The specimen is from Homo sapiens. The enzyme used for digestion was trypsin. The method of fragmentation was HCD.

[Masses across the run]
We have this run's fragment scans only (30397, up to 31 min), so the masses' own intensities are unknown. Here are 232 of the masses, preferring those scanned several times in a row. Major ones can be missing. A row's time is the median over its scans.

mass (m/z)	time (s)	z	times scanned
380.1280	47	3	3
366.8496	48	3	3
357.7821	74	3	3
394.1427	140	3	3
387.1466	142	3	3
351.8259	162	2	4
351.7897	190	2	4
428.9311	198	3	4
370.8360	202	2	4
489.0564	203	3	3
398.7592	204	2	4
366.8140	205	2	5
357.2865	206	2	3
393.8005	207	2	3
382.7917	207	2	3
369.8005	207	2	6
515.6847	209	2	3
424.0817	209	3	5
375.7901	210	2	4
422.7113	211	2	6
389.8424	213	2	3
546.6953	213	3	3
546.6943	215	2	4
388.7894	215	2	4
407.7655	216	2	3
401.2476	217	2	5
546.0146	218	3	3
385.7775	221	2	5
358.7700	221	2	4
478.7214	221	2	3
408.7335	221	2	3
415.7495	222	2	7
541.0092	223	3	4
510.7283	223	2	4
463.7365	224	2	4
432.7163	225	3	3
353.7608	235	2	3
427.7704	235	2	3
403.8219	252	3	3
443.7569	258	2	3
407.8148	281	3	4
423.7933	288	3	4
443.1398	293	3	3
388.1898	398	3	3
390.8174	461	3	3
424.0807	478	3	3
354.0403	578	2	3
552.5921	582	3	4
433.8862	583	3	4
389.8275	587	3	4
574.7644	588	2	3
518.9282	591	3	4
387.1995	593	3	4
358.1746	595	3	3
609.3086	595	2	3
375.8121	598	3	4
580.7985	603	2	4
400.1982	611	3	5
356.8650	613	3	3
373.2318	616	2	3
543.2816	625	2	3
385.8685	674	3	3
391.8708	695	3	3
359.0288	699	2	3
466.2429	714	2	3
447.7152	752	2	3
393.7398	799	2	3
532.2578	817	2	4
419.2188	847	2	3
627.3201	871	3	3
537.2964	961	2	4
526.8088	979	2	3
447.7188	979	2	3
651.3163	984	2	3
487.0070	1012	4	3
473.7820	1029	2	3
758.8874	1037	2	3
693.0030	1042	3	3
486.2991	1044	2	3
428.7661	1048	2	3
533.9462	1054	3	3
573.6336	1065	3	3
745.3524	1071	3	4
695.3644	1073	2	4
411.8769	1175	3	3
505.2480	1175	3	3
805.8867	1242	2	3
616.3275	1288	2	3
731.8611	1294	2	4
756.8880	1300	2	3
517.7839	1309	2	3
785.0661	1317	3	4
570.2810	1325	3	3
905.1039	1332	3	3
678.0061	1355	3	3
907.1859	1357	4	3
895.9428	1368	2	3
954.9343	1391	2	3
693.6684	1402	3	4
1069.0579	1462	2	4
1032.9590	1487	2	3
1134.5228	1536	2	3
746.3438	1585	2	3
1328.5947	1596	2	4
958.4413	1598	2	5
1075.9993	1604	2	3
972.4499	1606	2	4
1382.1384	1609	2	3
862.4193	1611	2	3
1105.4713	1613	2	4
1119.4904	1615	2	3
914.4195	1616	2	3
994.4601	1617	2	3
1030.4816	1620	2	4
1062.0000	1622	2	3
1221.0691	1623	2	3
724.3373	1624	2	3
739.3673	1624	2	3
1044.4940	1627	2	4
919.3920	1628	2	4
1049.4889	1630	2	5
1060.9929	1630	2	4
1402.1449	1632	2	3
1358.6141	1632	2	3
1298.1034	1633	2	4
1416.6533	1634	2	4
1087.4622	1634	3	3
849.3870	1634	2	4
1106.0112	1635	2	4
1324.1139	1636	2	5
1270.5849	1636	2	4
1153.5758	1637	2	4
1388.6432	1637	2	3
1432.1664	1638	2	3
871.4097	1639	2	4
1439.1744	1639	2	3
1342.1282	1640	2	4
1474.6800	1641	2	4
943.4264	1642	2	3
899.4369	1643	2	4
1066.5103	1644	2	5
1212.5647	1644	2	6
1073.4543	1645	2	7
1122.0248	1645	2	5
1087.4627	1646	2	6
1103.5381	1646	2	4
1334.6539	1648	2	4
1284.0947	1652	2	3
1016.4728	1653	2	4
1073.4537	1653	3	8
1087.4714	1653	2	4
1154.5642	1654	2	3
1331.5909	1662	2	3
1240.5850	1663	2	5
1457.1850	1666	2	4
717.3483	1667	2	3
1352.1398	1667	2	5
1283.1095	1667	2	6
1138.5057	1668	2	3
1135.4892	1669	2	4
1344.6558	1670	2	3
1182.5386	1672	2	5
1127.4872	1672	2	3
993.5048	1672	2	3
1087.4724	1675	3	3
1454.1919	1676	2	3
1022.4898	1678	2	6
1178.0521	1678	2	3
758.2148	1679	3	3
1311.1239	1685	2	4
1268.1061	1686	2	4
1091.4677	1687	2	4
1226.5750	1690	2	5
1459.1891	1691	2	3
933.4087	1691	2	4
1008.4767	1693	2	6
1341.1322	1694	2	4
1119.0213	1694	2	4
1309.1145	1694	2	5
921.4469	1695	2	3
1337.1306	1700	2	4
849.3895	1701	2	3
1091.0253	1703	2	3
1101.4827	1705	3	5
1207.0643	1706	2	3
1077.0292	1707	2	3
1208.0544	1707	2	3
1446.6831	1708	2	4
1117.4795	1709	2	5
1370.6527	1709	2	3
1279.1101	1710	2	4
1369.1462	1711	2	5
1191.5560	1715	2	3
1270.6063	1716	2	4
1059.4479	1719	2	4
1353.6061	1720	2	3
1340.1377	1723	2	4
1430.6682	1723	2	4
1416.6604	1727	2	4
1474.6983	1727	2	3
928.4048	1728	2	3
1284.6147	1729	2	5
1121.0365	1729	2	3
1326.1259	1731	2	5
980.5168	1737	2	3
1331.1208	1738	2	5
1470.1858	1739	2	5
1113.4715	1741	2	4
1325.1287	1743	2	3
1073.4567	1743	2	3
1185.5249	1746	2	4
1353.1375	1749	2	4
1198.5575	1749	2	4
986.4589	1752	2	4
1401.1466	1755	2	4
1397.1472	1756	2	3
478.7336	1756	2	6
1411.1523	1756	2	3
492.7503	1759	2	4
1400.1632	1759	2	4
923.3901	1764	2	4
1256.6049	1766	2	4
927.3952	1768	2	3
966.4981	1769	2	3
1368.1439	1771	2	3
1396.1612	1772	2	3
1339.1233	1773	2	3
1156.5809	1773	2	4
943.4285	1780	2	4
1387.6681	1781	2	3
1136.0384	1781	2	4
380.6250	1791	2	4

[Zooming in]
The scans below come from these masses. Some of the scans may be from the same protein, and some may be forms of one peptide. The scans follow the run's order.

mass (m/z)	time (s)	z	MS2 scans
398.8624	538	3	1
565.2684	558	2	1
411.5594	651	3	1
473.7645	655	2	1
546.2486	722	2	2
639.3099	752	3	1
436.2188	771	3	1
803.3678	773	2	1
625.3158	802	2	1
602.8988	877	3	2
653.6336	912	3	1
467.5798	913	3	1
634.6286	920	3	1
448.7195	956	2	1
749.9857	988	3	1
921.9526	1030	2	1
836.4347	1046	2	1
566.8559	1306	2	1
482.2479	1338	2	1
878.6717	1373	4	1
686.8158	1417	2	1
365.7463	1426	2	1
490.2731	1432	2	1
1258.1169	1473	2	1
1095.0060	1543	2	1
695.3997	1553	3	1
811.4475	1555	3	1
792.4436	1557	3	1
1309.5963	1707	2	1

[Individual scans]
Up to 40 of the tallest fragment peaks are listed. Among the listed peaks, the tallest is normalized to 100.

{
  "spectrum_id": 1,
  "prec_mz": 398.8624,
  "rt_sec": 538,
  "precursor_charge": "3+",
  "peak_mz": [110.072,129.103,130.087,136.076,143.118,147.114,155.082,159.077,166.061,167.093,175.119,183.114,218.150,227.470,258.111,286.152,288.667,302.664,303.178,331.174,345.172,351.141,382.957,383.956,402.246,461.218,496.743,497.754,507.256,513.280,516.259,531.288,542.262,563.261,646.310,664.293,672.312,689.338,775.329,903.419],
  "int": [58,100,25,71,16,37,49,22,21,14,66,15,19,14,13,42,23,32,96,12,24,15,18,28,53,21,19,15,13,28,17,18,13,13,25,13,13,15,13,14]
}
Peak annotations: 136.076 = immonium Y, 175.119 = y1, 258.111 = AE[Carbamidomethyl] internal, 286.152 = y2-NH3, 303.178 = y2, 402.246 = y3, 507.256 = y8-H2O++, 513.280 = y4-H2O, 516.259 = y8++, 531.288 = y4, 646.310 = y5, 664.293 = b5, 775.329 = b6-H2O, 903.419 = y7
Sequence: YKAE[Carbamidomethyl]DEVQR (weak, 55%); else [Carbamidomethyl]-YKAEDEVQR (very weak, 10%); else YKAED[Carbamidomethyl]EVQR (very weak, 5%)
The peaks do not settle the modification site.

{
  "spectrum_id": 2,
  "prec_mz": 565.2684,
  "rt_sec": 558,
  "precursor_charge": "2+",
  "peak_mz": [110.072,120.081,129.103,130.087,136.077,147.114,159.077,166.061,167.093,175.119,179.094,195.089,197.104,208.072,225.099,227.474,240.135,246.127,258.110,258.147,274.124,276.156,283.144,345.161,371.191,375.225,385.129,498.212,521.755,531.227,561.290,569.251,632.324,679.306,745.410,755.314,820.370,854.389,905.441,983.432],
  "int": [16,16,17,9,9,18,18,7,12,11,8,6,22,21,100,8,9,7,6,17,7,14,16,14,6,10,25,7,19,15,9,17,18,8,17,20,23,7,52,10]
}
Peak annotations: 110.072 = immonium H, 129.103 = y1-H2O, 130.087 = y1-NH3, 147.114 = y1, 197.104 = a2, 225.099 = b2, 246.127 = C[Carbamidomethyl]I-CO internal, 258.110 = AE[Carbamidomethyl] internal, 258.147 = y2-H2O, 274.124 = C[Carbamidomethyl]I internal, 276.156 = y2, 345.161 = C[Carbamidomethyl]IA internal, 371.191 = IAE[Carbamidomethyl] internal, 375.225 = y3, 385.129 = b3, 498.212 = b4, 521.755 = y8++, 531.227 = C[Carbamidomethyl]IAE[Carbamidomethyl] internal, 561.290 = y4, 569.251 = b5, 632.324 = y5, 745.410 = y6, 755.314 = b6, 854.389 = b7, 905.441 = y7, 983.432 = b8
Sequence: SHC[Carbamidomethyl]IAE[Carbamidomethyl]VEK (strong, 90%)

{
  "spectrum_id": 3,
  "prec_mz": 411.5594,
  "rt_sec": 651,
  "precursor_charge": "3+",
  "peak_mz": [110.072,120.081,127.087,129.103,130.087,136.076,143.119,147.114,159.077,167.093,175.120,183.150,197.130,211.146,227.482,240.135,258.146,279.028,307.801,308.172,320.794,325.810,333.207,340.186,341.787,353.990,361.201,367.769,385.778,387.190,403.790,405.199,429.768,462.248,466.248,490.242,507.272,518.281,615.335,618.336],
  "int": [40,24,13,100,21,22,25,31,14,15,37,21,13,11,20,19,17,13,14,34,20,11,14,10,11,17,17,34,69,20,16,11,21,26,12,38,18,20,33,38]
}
Peak annotations: 120.081 = immonium F, 129.103 = y1-H2O, 130.087 = y1-NH3, 147.114 = y1, 258.146 = y2-H2O, 308.172 = y5++, 333.207 = a2, 340.186 = PLE internal, 361.201 = b2, 387.190 = y3-H2O, 405.199 = y3, 462.248 = a3, 490.242 = b3, 518.281 = y4, 615.335 = y5, 618.336 = b4
Sequence: [Carbamidomethyl]-RFEKPLEEK (moderate, 65%); else RFE[Carbamidomethyl]KPLEEK (very weak, 5%)
The peaks do not settle the modification site.

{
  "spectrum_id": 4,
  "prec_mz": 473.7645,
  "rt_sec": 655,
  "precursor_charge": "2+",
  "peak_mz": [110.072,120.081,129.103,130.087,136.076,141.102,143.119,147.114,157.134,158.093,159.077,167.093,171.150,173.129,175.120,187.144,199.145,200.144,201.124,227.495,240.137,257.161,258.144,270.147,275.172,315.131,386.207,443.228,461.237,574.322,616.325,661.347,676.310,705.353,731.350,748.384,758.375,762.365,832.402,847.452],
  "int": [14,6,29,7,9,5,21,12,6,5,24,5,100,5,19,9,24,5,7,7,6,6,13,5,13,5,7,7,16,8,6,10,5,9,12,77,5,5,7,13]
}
Peak annotations: 129.103 = y1-H2O, 130.087 = y1-NH3, 147.114 = y1, 171.150 = a2, 173.129 = SI-CO internal, 199.145 = b2, 201.124 = SI internal, 257.161 = y2-H2O, 258.144 = y2-NH3, 275.172 = y2, 315.131 = E[Carbamidomethyl]Q internal, 443.228 = y3-H2O, 461.237 = y3, 574.322 = y4, 661.347 = y5, 731.350 = y6-NH3, 748.384 = y6, 847.452 = y7
Sequence: VVSSIE[Carbamidomethyl]QK (strong, 90%)

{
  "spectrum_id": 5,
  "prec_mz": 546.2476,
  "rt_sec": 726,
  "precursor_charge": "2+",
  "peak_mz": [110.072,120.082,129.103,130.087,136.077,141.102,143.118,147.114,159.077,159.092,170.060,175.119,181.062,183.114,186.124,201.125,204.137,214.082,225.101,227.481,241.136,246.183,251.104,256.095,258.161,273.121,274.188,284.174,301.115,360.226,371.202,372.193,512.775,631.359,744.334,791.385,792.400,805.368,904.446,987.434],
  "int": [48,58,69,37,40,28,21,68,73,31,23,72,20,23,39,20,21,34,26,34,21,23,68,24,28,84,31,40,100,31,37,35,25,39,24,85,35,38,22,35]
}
Peak annotations: 110.072 = immonium H, 120.082 = immonium F, 129.103 = y1-H2O, 130.087 = y1-NH3, 147.114 = y1, 273.121 = a2, 284.174 = y2, 301.115 = b2, 371.202 = y3, 631.359 = y5, 791.385 = y6
Sequence: [Carbamidomethyl]-NEC[Carbamidomethyl]FLSHK (weak, 50%); else NE[Carbamidomethyl]C[Carbamidomethyl]FLSHK (very weak, 25%)
The peaks do not settle the modification site.

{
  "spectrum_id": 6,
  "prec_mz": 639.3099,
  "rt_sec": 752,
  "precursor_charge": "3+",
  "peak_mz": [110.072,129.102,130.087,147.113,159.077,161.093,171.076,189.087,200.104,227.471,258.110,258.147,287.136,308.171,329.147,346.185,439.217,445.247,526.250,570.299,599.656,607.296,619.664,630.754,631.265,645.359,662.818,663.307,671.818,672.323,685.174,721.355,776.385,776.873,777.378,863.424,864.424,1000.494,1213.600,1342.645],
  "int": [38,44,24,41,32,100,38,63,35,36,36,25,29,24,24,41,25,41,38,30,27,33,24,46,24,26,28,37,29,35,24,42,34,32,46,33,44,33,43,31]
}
Peak annotations: 110.072 = immonium H, 129.102 = y1-H2O, 130.087 = y1-NH3, 147.113 = y1, 159.077 = SA internal, 161.093 = a2, 171.076 = b2-H2O, 189.087 = b2, 200.104 = AQ internal, 258.110 = b3-H2O, 258.147 = y2-H2O, 287.136 = SAQ internal, 329.147 = b4-H2O, 439.217 = y3, 526.250 = y4, 607.296 = y11++, 662.818 = y12-H2O++, 663.307 = y5, 671.818 = y12++, 672.323 = y12++ isotope, 721.355 = y13++, 776.385 = y6, 776.873 = y14-NH3++, 777.378 = y14-NH3++ isotope, 863.424 = y7, 864.424 = y16++, 1000.494 = y8, 1213.600 = y11, 1342.645 = y12
Sequence: TSSAQVEGGVHSLHSYEK (very strong, 99%)

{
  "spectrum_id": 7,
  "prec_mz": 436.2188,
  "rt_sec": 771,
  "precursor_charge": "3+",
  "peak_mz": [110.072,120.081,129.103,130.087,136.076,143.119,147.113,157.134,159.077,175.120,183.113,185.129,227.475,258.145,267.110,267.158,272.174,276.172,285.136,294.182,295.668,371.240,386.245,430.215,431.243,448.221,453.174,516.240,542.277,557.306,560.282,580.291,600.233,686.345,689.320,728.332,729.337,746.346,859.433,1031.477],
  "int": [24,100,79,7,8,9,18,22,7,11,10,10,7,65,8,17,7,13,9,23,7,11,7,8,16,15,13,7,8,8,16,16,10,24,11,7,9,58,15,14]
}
Peak annotations: 110.072 = immonium H, 120.081 = immonium F, 129.103 = y1-H2O, 130.087 = y1-NH3, 147.113 = y1, 267.110 = EH internal, 276.172 = b2, 285.136 = HF internal, 294.182 = y2, 430.215 = y7++, 431.243 = y3, 448.221 = b3, 453.174 = GEEH internal, 516.240 = y8++, 542.277 = y4-H2O, 560.282 = y4, 580.291 = y9++, 689.320 = y5, 728.332 = y6-H2O, 746.346 = y6, 859.433 = y7, 1031.477 = y8
Sequence: FKD[Carbamidomethyl]LGEEHFK (strong, 90%)

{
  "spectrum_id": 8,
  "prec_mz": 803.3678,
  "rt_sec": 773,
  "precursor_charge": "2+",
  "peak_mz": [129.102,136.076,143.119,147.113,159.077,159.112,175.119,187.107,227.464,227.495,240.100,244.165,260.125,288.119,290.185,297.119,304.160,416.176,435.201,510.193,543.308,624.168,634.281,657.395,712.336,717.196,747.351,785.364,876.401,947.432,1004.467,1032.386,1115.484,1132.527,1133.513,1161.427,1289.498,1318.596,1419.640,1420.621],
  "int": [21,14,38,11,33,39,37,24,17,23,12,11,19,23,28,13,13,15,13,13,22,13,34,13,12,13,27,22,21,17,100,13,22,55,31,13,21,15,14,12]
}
Peak annotations: 159.112 = a2, 175.119 = y1, 187.107 = b2, 260.125 = TE[Carbamidomethyl]-CO internal, 288.119 = TE[Carbamidomethyl] internal, 304.160 = y2, 416.176 = y3-NH3, 634.281 = y5, 712.336 = b7-H2O, 747.351 = y6, 876.401 = y7, 947.432 = y8, 1004.467 = y9, 1115.484 = y10-NH3, 1132.527 = y10, 1318.596 = y11, 1419.640 = y12
Sequence: SVTE[Carbamidomethyl]QGAELSNEER (strong, 90%)

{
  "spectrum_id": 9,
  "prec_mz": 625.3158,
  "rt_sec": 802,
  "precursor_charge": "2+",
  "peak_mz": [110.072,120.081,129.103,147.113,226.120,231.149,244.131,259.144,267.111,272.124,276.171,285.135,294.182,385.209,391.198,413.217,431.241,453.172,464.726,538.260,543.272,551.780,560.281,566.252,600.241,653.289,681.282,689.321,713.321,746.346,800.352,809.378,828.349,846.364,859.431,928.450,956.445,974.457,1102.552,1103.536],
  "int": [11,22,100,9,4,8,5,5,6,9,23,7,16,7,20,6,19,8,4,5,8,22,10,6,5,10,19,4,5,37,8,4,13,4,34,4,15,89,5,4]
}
Relative to scan 7, the neutral mass is about 57.02 Da lighter. The peaks in common include scan 7's b2, y1, y2, y3, y4, y5, y6 and y7. Moved by the same mass, divided by the ion's charge: that scan's b3 to 391.198, y8 to 974.457, y9++ to 551.780.
Peak annotations: 110.072 = immonium H, 120.081 = immonium F, 129.103 = y1-H2O, 147.113 = y1, 244.131 = KD internal, 259.144 = b2-NH3, 267.111 = EH internal, 276.171 = b2, 285.135 = HF internal, 294.182 = y2, 391.198 = b3, 431.241 = y3, 453.172 = GEEH internal, 543.272 = y9-NH3++, 551.780 = y9++, 560.281 = y4, 689.321 = y5, 746.346 = y6, 859.431 = y7, 928.450 = a8, 956.445 = b8, 974.457 = y8, 1102.552 = y9
Sequence: FKDLGEEHFK (very strong, 99%)

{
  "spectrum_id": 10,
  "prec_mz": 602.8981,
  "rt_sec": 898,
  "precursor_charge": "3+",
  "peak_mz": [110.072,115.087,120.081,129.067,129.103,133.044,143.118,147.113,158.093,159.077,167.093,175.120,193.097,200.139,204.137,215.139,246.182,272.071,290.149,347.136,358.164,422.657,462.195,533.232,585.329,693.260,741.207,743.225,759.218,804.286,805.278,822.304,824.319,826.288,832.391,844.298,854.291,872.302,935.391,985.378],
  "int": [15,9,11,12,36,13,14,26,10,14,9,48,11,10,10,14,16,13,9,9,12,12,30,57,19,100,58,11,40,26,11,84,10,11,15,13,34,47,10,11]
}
Peak annotations: 110.072 = immonium H, 133.044 = immonium C(cam), 158.093 = y1-NH3, 175.120 = y1, 272.071 = b2-H2O, 290.149 = y2, 347.136 = y5++, 462.195 = y3, 533.232 = y4, 693.260 = y5, 741.207 = b6-H2O, 759.218 = b6, 804.286 = y6-H2O, 805.278 = y6-NH3, 822.304 = y6, 854.291 = b7-H2O, 872.302 = b7, 935.391 = y7, 985.378 = b8
Sequence: EC[Carbamidomethyl]C[Carbamidomethyl]HGDLLEC[Carbamidomethyl]AD[Carbamidomethyl]DR (moderate, 65%); else EC[Carbamidomethyl]C[Carbamidomethyl]HGDLLEC[Carbamidomethyl]ADD[Carbamidomethyl]R (very weak, 5%)
The peaks do not settle the modification site.

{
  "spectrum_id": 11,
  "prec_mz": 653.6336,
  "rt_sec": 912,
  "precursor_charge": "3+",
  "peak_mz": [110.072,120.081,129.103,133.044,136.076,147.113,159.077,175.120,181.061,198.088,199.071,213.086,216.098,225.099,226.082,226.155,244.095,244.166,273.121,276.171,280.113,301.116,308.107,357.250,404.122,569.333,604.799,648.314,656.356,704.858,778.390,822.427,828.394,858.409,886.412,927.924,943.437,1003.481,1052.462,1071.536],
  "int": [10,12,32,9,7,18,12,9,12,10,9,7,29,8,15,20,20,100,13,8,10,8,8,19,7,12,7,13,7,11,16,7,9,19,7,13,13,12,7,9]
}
Peak annotations: 110.072 = immonium H, 120.081 = immonium F, 129.103 = y1-H2O, 133.044 = immonium C(cam), 147.113 = y1, 213.086 = PD internal, 216.098 = a2, 225.099 = SH internal, 226.082 = b2-H2O, 226.155 = y2-H2O, 244.095 = b2, 244.166 = y2, 280.113 = C[Carbamidomethyl]F-CO internal, 308.107 = C[Carbamidomethyl]F internal, 357.250 = y3, 404.122 = b3, 569.333 = y5, 604.799 = y10++, 648.314 = y11++, 656.356 = y6, 704.858 = y12++, 778.390 = y13++, 858.409 = y14++, 943.437 = y8, 1071.536 = y9
Sequence: NEC[Carbamidomethyl]FLSHKDD[Carbamidomethyl]SPDLPK (very weak, 35%); else NEC[Carbamidomethyl]FLSHKD[Carbamidomethyl]DSPDLPK (very weak, 35%)
The peaks do not settle the modification site.

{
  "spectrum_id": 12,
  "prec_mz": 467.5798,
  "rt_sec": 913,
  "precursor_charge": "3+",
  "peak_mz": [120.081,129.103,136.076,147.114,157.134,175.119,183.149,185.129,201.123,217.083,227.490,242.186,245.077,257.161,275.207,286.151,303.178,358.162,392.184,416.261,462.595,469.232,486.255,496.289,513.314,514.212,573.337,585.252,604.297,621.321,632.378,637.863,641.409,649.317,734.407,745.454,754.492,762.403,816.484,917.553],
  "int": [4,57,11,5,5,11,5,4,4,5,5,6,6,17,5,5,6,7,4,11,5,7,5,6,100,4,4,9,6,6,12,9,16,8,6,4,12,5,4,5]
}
Peak annotations: -
Sequence: none found

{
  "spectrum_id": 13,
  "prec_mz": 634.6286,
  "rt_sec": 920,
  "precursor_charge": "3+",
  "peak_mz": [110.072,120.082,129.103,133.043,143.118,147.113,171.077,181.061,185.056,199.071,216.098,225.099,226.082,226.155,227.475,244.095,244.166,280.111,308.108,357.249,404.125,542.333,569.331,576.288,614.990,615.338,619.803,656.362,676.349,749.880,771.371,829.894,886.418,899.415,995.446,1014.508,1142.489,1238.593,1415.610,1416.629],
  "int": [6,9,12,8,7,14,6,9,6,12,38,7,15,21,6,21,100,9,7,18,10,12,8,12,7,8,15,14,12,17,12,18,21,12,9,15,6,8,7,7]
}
Peak annotations: 110.072 = immonium H, 120.082 = immonium F, 129.103 = y1-H2O, 133.043 = immonium C(cam), 147.113 = y1, 216.098 = a2, 225.099 = SH internal, 226.082 = b2-H2O, 226.155 = y2-H2O, 244.095 = b2, 244.166 = y2, 280.111 = C[Carbamidomethyl]F-CO internal, 308.108 = C[Carbamidomethyl]F internal, 357.249 = y3, 404.125 = b3, 569.331 = y5, 576.288 = y10++, 619.803 = y11++, 656.362 = y6, 676.349 = y12++, 749.880 = y13++, 829.894 = y14++, 886.418 = y8, 1014.508 = y9, 1238.593 = y11
Sequence: NEC[Carbamidomethyl]FLSHKDDSPDLPK (very strong, 99%)

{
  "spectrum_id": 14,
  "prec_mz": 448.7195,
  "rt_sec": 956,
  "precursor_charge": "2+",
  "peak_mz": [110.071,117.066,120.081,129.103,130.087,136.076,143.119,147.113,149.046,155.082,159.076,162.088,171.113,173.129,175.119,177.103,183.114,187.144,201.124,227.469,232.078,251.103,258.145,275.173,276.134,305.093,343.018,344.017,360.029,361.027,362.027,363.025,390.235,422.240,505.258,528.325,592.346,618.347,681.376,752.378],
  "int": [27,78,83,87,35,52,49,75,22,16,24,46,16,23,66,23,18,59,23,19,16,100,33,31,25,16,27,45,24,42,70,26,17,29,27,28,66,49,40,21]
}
Peak annotations: 117.066 = a1, 120.081 = immonium F, 129.103 = y1-H2O, 130.087 = y1-NH3, 147.113 = y1, 258.145 = y2-NH3, 275.173 = y2, 305.093 = b2, 422.240 = y3, 592.346 = y5, 752.378 = y6
Sequence: [Carbamidomethyl]-SC[Carbamidomethyl]GLFQK (moderate, 80%)

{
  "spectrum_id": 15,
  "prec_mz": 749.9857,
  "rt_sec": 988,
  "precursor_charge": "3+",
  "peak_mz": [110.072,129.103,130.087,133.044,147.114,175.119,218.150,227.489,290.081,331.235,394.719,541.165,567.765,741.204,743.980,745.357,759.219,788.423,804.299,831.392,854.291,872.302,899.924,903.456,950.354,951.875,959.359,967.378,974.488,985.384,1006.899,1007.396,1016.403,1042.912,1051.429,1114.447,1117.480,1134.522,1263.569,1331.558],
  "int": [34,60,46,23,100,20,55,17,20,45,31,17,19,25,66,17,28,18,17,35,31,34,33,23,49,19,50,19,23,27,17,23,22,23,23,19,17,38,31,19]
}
Peak annotations: 110.072 = immonium H, 129.103 = y1-H2O, 130.087 = y1-NH3, 133.044 = immonium C(cam), 147.114 = y1, 218.150 = y2, 290.081 = b2, 331.235 = y3, 394.719 = y7++, 567.765 = y10++, 741.204 = b6-H2O, 743.980 = p-H2O+++, 745.357 = y13++, 759.219 = b6, 788.423 = y7, 831.392 = y15++, 854.291 = b7-H2O, 872.302 = b7, 899.924 = y16++, 903.456 = y8, 950.354 = b16-H2O++, 959.359 = b16++, 967.378 = b8-H2O, 974.488 = y9, 985.384 = b8, 1006.899 = b17-H2O++, 1007.396 = b17-NH3++, 1042.912 = b18-NH3++, 1051.429 = b18++, 1114.447 = b9, 1117.480 = y10-NH3, 1134.522 = y10, 1263.569 = y11
Sequence: EC[Carbamidomethyl]C[Carbamidomethyl]HGDLLEC[Carbamidomethyl]ADDRADLAK (very strong, 99%)

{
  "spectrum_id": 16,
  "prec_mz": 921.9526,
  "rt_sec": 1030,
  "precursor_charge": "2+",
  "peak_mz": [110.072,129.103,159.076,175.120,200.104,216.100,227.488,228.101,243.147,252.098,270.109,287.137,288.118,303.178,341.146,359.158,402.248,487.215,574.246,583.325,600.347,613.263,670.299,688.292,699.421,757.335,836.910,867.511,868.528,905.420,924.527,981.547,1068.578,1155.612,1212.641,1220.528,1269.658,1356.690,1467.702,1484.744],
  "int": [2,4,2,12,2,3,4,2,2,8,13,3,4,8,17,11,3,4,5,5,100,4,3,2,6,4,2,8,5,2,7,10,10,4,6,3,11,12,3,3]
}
Peak annotations: 159.076 = SA internal, 175.120 = y1, 200.104 = AQ internal, 216.100 = QS internal, 270.109 = b3-H2O, 287.137 = SAQ internal, 288.118 = b3, 303.178 = y2, 341.146 = b4-H2O, 359.158 = b4, 402.248 = y3, 487.215 = b5, 574.246 = b6, 583.325 = y5-NH3, 600.347 = y5, 613.263 = b7-H2O, 688.292 = b8, 699.421 = y6, 867.511 = y8, 924.527 = y9, 981.547 = y10, 1068.578 = y11, 1155.612 = y12, 1212.641 = y13, 1269.658 = y14, 1356.690 = y15, 1484.744 = y16
Sequence: [Acetyl]-ASSAQSGGSSGGPAVPTVQR (very strong, 99%)

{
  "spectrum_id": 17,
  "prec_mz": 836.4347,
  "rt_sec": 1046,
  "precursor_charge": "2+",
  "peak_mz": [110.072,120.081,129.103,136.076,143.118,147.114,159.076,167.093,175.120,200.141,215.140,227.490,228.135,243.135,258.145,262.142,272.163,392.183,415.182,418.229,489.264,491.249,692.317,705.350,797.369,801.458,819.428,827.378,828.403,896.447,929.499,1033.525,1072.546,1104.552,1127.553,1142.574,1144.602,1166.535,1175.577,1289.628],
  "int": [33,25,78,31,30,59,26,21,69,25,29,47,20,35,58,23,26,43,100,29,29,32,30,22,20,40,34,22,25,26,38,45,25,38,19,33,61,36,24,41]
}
Peak annotations: 129.103 = y1-H2O, 147.114 = y1, 215.140 = a2, 243.135 = b2, 258.145 = y2-H2O, 415.182 = b3, 418.229 = y4, 489.264 = y5, 801.458 = y8, 929.499 = y9, 1127.553 = y11-NH3, 1144.602 = y11
Sequence: IED[Carbamidomethyl]LSQQAQLAAAEK (strong, 85%)

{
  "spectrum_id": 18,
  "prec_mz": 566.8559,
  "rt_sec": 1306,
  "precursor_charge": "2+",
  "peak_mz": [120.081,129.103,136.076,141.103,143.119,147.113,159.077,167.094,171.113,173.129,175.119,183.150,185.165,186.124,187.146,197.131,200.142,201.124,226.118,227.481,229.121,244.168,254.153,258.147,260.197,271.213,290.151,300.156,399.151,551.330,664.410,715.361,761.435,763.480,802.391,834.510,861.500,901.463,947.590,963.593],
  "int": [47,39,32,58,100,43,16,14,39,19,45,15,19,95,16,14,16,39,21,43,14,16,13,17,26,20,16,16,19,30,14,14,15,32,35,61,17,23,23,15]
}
Peak annotations: 120.081 = immonium F, 129.103 = y1-H2O, 147.113 = y1, 186.124 = b1, 260.197 = y2, 271.213 = a2, 290.151 = AFA internal, 834.510 = y8, 947.590 = y9
Sequence: [Carbamidomethyl]-KIAFAITAIK (moderate, 65%); else K[Carbamidomethyl]IAFAITAIK (very weak, 25%)
The peaks do not settle the modification site.

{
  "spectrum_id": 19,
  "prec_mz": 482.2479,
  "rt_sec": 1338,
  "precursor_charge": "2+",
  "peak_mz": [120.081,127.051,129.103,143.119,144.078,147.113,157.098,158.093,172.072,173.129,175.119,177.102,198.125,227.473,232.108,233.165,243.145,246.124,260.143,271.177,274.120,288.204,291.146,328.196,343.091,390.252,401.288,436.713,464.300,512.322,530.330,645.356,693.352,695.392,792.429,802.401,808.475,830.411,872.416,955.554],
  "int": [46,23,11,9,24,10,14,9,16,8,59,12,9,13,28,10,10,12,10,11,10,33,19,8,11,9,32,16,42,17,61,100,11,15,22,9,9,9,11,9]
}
Peak annotations: 120.081 = immonium F, 144.078 = a1, 158.093 = y1-NH3, 172.072 = b1, 175.119 = y1, 271.177 = y2-NH3, 288.204 = y2, 291.146 = a2, 401.288 = y3, 512.322 = y4-H2O, 530.330 = y4, 645.356 = y5, 792.429 = y6
Sequence: [Carbamidomethyl]-NFDEILR (strong, 90%)

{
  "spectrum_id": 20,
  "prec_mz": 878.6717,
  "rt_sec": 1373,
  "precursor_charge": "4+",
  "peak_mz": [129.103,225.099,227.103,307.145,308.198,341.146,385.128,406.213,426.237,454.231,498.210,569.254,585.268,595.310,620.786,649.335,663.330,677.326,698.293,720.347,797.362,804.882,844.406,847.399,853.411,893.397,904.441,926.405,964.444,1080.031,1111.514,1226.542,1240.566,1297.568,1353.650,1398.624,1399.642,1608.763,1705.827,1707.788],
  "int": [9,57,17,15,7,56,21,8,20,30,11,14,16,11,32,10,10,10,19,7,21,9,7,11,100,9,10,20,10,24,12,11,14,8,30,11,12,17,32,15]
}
Compared with scan 2, the neutral mass is about 2382.14 Da heavier. Shared peaks include scan 2's b2, b3, b4 and b5.
Peak annotations: 129.103 = y1-H2O, 225.099 = b2, 227.103 = PE internal, 307.145 = y2, 308.198 = LPP internal, 341.146 = PEN internal, 385.128 = b3, 406.213 = y3, 454.231 = IPEN internal, 498.210 = b4, 569.254 = b5, 585.268 = b10++, 595.310 = PPLTAD internal, 620.786 = b11++, 649.335 = y5, 677.326 = b12++, 698.293 = b6, 720.347 = y19+++, 797.362 = b7, 804.882 = y14++, 844.406 = y15-H2O++, 847.399 = b15++, 853.411 = y15++, 893.397 = y7, 926.405 = b8, 964.444 = y8, 1080.031 = y19++, 1111.514 = y9, 1226.542 = y10, 1240.566 = b11, 1297.568 = y11, 1353.650 = b12, 1398.624 = y12, 1608.763 = y14, 1705.827 = y15
Sequence: SHC[Carbamidomethyl]IAEVEKDAIPENLPPLTADFAEDKDVC[Carbamidomethyl]K (very strong, 99%)

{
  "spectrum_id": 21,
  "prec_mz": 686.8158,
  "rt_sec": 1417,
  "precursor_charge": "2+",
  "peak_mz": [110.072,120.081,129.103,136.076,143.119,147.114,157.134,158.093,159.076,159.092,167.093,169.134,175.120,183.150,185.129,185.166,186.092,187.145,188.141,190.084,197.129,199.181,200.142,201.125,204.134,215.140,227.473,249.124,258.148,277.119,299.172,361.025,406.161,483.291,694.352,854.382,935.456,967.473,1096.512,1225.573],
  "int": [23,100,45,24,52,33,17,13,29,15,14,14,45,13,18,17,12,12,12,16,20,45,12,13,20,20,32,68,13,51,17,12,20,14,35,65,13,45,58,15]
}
Peak annotations: 120.081 = immonium F, 158.093 = y1-NH3, 175.120 = y1, 249.124 = a2, 277.119 = b2, 406.161 = b3, 694.352 = y5, 854.382 = y6, 967.473 = y7, 1096.512 = y8
Sequence: FEELC[Carbamidomethyl]SD[Carbamidomethyl]LFR (moderate, 70%)

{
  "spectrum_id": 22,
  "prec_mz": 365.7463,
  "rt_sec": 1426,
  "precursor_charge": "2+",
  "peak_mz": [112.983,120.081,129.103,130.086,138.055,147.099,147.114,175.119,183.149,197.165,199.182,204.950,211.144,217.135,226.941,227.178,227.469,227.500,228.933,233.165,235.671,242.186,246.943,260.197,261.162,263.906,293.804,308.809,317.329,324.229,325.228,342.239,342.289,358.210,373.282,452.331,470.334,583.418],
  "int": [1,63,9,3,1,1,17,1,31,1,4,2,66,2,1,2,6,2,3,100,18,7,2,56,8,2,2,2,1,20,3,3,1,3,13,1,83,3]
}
Peak annotations: -
Sequence: not identified

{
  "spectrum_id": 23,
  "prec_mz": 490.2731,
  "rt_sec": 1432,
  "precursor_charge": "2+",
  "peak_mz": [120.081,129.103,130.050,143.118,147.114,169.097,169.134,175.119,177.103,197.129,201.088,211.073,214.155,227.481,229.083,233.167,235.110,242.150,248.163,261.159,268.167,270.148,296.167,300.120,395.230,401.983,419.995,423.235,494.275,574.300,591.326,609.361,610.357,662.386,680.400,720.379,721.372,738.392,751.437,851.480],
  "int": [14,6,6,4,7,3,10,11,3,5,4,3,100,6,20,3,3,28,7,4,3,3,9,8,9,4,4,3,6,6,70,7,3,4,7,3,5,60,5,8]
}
Peak annotations: 120.081 = immonium F, 175.119 = y1, 214.155 = a2, 242.150 = b2, 261.159 = IF internal, 296.167 = y5++, 574.300 = y5-NH3, 591.326 = y5, 720.379 = y6-H2O, 721.372 = y6-NH3, 738.392 = y6, 851.480 = y7
Sequence: QIFSVMVR (weak, 60%)

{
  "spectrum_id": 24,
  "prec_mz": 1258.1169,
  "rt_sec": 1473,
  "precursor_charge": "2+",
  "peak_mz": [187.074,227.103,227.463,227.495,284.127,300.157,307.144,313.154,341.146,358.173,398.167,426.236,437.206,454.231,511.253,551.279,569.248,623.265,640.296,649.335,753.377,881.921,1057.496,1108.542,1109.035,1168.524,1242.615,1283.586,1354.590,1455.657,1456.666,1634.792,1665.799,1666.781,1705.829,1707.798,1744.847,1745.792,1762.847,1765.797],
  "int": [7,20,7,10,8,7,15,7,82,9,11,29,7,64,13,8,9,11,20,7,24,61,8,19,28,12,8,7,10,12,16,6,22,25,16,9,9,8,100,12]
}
Peak annotations: 187.074 = b2, 227.103 = PE internal, 300.157 = b3, 307.144 = y2, 341.146 = PEN internal, 454.231 = IPEN internal, 623.265 = b6-NH3, 640.296 = b6, 649.335 = y5, 753.377 = b7, 881.921 = y15++, 1108.542 = y19++, 1109.035 = y19++ isotope, 1168.524 = y9, 1354.590 = y11, 1455.657 = y12, 1456.666 = y12 isotope, 1665.799 = y14, 1744.847 = y15-H2O, 1745.792 = y15-NH3, 1762.847 = y15
Sequence: DAIPENLPPLTADFAED[Carbamidomethyl]KDVC[Carbamidomethyl]K (very weak, 25%); else DAIPENLPPLTADFAE[Carbamidomethyl]DKDVC[Carbamidomethyl]K (very weak, 15%)
The peaks do not settle the modification site.

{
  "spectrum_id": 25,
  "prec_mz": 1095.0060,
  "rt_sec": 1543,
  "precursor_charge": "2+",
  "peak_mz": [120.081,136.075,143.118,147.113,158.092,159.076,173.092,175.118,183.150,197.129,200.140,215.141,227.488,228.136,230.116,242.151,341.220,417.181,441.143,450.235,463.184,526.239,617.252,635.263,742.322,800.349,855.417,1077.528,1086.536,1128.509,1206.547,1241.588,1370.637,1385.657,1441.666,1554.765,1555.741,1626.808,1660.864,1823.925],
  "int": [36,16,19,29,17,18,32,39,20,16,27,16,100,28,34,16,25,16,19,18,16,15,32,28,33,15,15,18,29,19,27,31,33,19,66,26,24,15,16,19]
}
Peak annotations: 120.081 = immonium F, 136.075 = immonium Y, 147.113 = y1, 173.092 = b2, 417.181 = b4-H2O, 463.184 = AFDE internal, 617.252 = b6-H2O, 635.263 = b6, 742.322 = y6, 855.417 = y7, 1128.509 = y9, 1241.588 = y10, 1370.637 = y11, 1441.666 = y12, 1554.765 = y13
Sequence: TAFDEAIAELD[Carbamidomethyl]TLSEESYK (moderate, 70%)

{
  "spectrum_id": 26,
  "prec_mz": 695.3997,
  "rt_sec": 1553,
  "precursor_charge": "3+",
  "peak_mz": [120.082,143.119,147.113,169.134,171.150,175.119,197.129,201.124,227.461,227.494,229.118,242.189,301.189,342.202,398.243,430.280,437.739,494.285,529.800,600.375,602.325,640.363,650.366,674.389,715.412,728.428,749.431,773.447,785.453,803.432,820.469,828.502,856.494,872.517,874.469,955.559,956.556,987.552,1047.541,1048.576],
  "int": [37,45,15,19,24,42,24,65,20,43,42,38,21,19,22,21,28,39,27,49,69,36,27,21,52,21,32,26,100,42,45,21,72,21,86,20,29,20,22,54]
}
Peak annotations: 143.119 = a1, 147.113 = y1, 242.189 = a2, 398.243 = b3, 600.375 = y6, 640.363 = b5, 728.428 = y8, 785.453 = y9, 803.432 = b6, 856.494 = y10, 874.469 = b7, 955.559 = y11, 987.552 = b8
Sequence: [Carbamidomethyl]-LVQIEYALAAVAGGAPSVGIK (weak, 60%)

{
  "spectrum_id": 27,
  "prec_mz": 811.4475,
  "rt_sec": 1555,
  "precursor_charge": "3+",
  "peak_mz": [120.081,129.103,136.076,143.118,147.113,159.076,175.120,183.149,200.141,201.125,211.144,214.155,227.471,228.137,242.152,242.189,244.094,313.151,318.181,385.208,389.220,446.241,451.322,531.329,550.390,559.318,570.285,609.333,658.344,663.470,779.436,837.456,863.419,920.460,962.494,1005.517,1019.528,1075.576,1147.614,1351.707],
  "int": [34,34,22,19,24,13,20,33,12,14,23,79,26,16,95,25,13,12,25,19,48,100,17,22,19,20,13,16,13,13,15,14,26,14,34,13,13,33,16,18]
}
Peak annotations: 129.103 = y1-H2O, 147.113 = y1, 863.419 = b8, 962.494 = b9, 1075.576 = b10, 1147.614 = y10
Sequence: VPTAHLEDVLPLAED[Carbamidomethyl]ITTILSK (very weak, 25%); else VPTAHLEDVLPLAE[Carbamidomethyl]DITTILSK (very weak, 15%)
The peaks do not settle the modification site.

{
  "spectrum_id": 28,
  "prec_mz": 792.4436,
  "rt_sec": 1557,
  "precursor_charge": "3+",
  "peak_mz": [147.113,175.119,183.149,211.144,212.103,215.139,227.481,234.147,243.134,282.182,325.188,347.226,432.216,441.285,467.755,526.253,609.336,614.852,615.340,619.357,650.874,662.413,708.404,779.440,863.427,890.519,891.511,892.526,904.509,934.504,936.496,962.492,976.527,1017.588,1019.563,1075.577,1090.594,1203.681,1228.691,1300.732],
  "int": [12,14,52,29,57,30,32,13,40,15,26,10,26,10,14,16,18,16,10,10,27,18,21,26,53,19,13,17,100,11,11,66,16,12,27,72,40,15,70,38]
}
Peak annotations: 147.113 = y1, 234.147 = y2, 282.182 = PLA internal, 347.226 = y3, 432.216 = b8++, 526.253 = PLAED internal, 619.357 = b6, 650.874 = y12++, 662.413 = y6, 863.427 = b8, 890.519 = y8, 934.504 = a9, 962.492 = b9, 1019.563 = y9, 1075.577 = b10, 1090.594 = y10, 1203.681 = y11, 1300.732 = y12
Sequence: VPTAHLEDVLPLAEDITTILSK (very strong, 99%)

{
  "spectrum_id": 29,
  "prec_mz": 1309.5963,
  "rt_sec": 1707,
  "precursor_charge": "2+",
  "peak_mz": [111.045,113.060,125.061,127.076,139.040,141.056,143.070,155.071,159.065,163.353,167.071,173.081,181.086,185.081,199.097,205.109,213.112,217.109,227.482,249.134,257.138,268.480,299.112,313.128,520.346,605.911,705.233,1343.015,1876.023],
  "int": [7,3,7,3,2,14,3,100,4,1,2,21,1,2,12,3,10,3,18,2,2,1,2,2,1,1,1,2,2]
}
Peak annotations: -
Sequence: no reliable match

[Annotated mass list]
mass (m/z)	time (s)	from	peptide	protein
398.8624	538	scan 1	YKAE[Carbamidomethyl]DEVQR (uncertain)	HSPA1A (or a close relative), if the peptide is right
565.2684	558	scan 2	SHC[Carbamidomethyl]IAE[Carbamidomethyl]VEK	ALB of Bos taurus, a contaminant
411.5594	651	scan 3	[Carbamidomethyl]-RFEKPLEEK (uncertain)	SERBP1, if the peptide is right
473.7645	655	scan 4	VVSSIE[Carbamidomethyl]QK	YWHAZ
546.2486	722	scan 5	[Carbamidomethyl]-NEC[Carbamidomethyl]FLSHK (uncertain)	ALB of Bos taurus, a contaminant, if the peptide is right
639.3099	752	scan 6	TSSAQVEGGVHSLHSYEK	IMPDH2
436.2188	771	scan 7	FKD[Carbamidomethyl]LGEEHFK	ALB of Bos taurus, a contaminant
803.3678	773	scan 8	SVTE[Carbamidomethyl]QGAELSNEER	YWHAZ
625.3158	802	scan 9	FKDLGEEHFK	ALB of Bos taurus, a contaminant
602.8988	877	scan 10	EC[Carbamidomethyl]C[Carbamidomethyl]HGDLLEC[Carbamidomethyl]AD[Carbamidomethyl]DR (uncertain)	ALB of Bos taurus, a contaminant, if the peptide is right
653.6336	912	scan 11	NEC[Carbamidomethyl]FLSHKDD[Carbamidomethyl]SPDLPK (only a guess)	ALB of Bos taurus, a contaminant, if the peptide is right
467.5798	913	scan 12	unlabelled	-
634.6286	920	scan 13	NEC[Carbamidomethyl]FLSHKDDSPDLPK	ALB of Bos taurus, a contaminant
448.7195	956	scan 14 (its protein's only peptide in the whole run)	[Carbamidomethyl]-SC[Carbamidomethyl]GLFQK (uncertain)	AFP, if the peptide is right (rests on one peptide)
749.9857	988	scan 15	EC[Carbamidomethyl]C[Carbamidomethyl]HGDLLEC[Carbamidomethyl]ADDRADLAK	ALB of Bos taurus, a contaminant
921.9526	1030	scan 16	[Acetyl]-ASSAQSGGSSGGPAVPTVQR	SND1
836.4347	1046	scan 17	IED[Carbamidomethyl]LSQQAQLAAAEK	NACA
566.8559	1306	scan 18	[Carbamidomethyl]-KIAFAITAIK (site uncertain)	RPS18
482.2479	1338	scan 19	[Carbamidomethyl]-NFDEILR	PRDX6
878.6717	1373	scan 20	SHC[Carbamidomethyl]IAEVEKDAIPENLPPLTADFAEDKDVC[Carbamidomethyl]K	ALB of Bos taurus, a contaminant
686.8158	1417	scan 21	FEELC[Carbamidomethyl]SD[Carbamidomethyl]LFR (uncertain)	HSPA1A (or a close relative), if the peptide is right
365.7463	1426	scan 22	unlabelled	-
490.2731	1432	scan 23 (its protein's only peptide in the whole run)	QIFSVMVR (uncertain)	CFAP46, if the peptide is right (rests on one peptide)
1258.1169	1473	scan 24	DAIPENLPPLTADFAED[Carbamidomethyl]KDVC[Carbamidomethyl]K (only a guess)	ALB of Bos taurus, a contaminant, if the peptide is right
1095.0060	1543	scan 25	TAFDEAIAELD[Carbamidomethyl]TLSEESYK (uncertain)	YWHAZ, if the peptide is right
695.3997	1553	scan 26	[Carbamidomethyl]-LVQIEYALAAVAGGAPSVGIK (uncertain)	PSMA2, if the peptide is right
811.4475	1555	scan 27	VPTAHLEDVLPLAED[Carbamidomethyl]ITTILSK (only a guess)	GC of Bos taurus, a contaminant, if the peptide is right
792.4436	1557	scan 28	VPTAHLEDVLPLAEDITTILSK	GC of Bos taurus, a contaminant
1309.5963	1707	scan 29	unlabelled	-

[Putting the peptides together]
- Scans 2, 7, 9, 13, 15 and 20: 5 peptides of Albumin (ALB, P02769, Bos taurus), a common contaminant. These scans cover residues 35-44, 123-138, 267-285 and 310-340 of its 607 residues. Scans 5, 10, 11 and 24 may belong here too.
- Scans 4 and 8: 2 peptides of 14-3-3 protein zeta/delta (YWHAZ, P63104). These scans cover residues 28-41 and 61-68 of its 245 residues. Scan 25 may belong here too.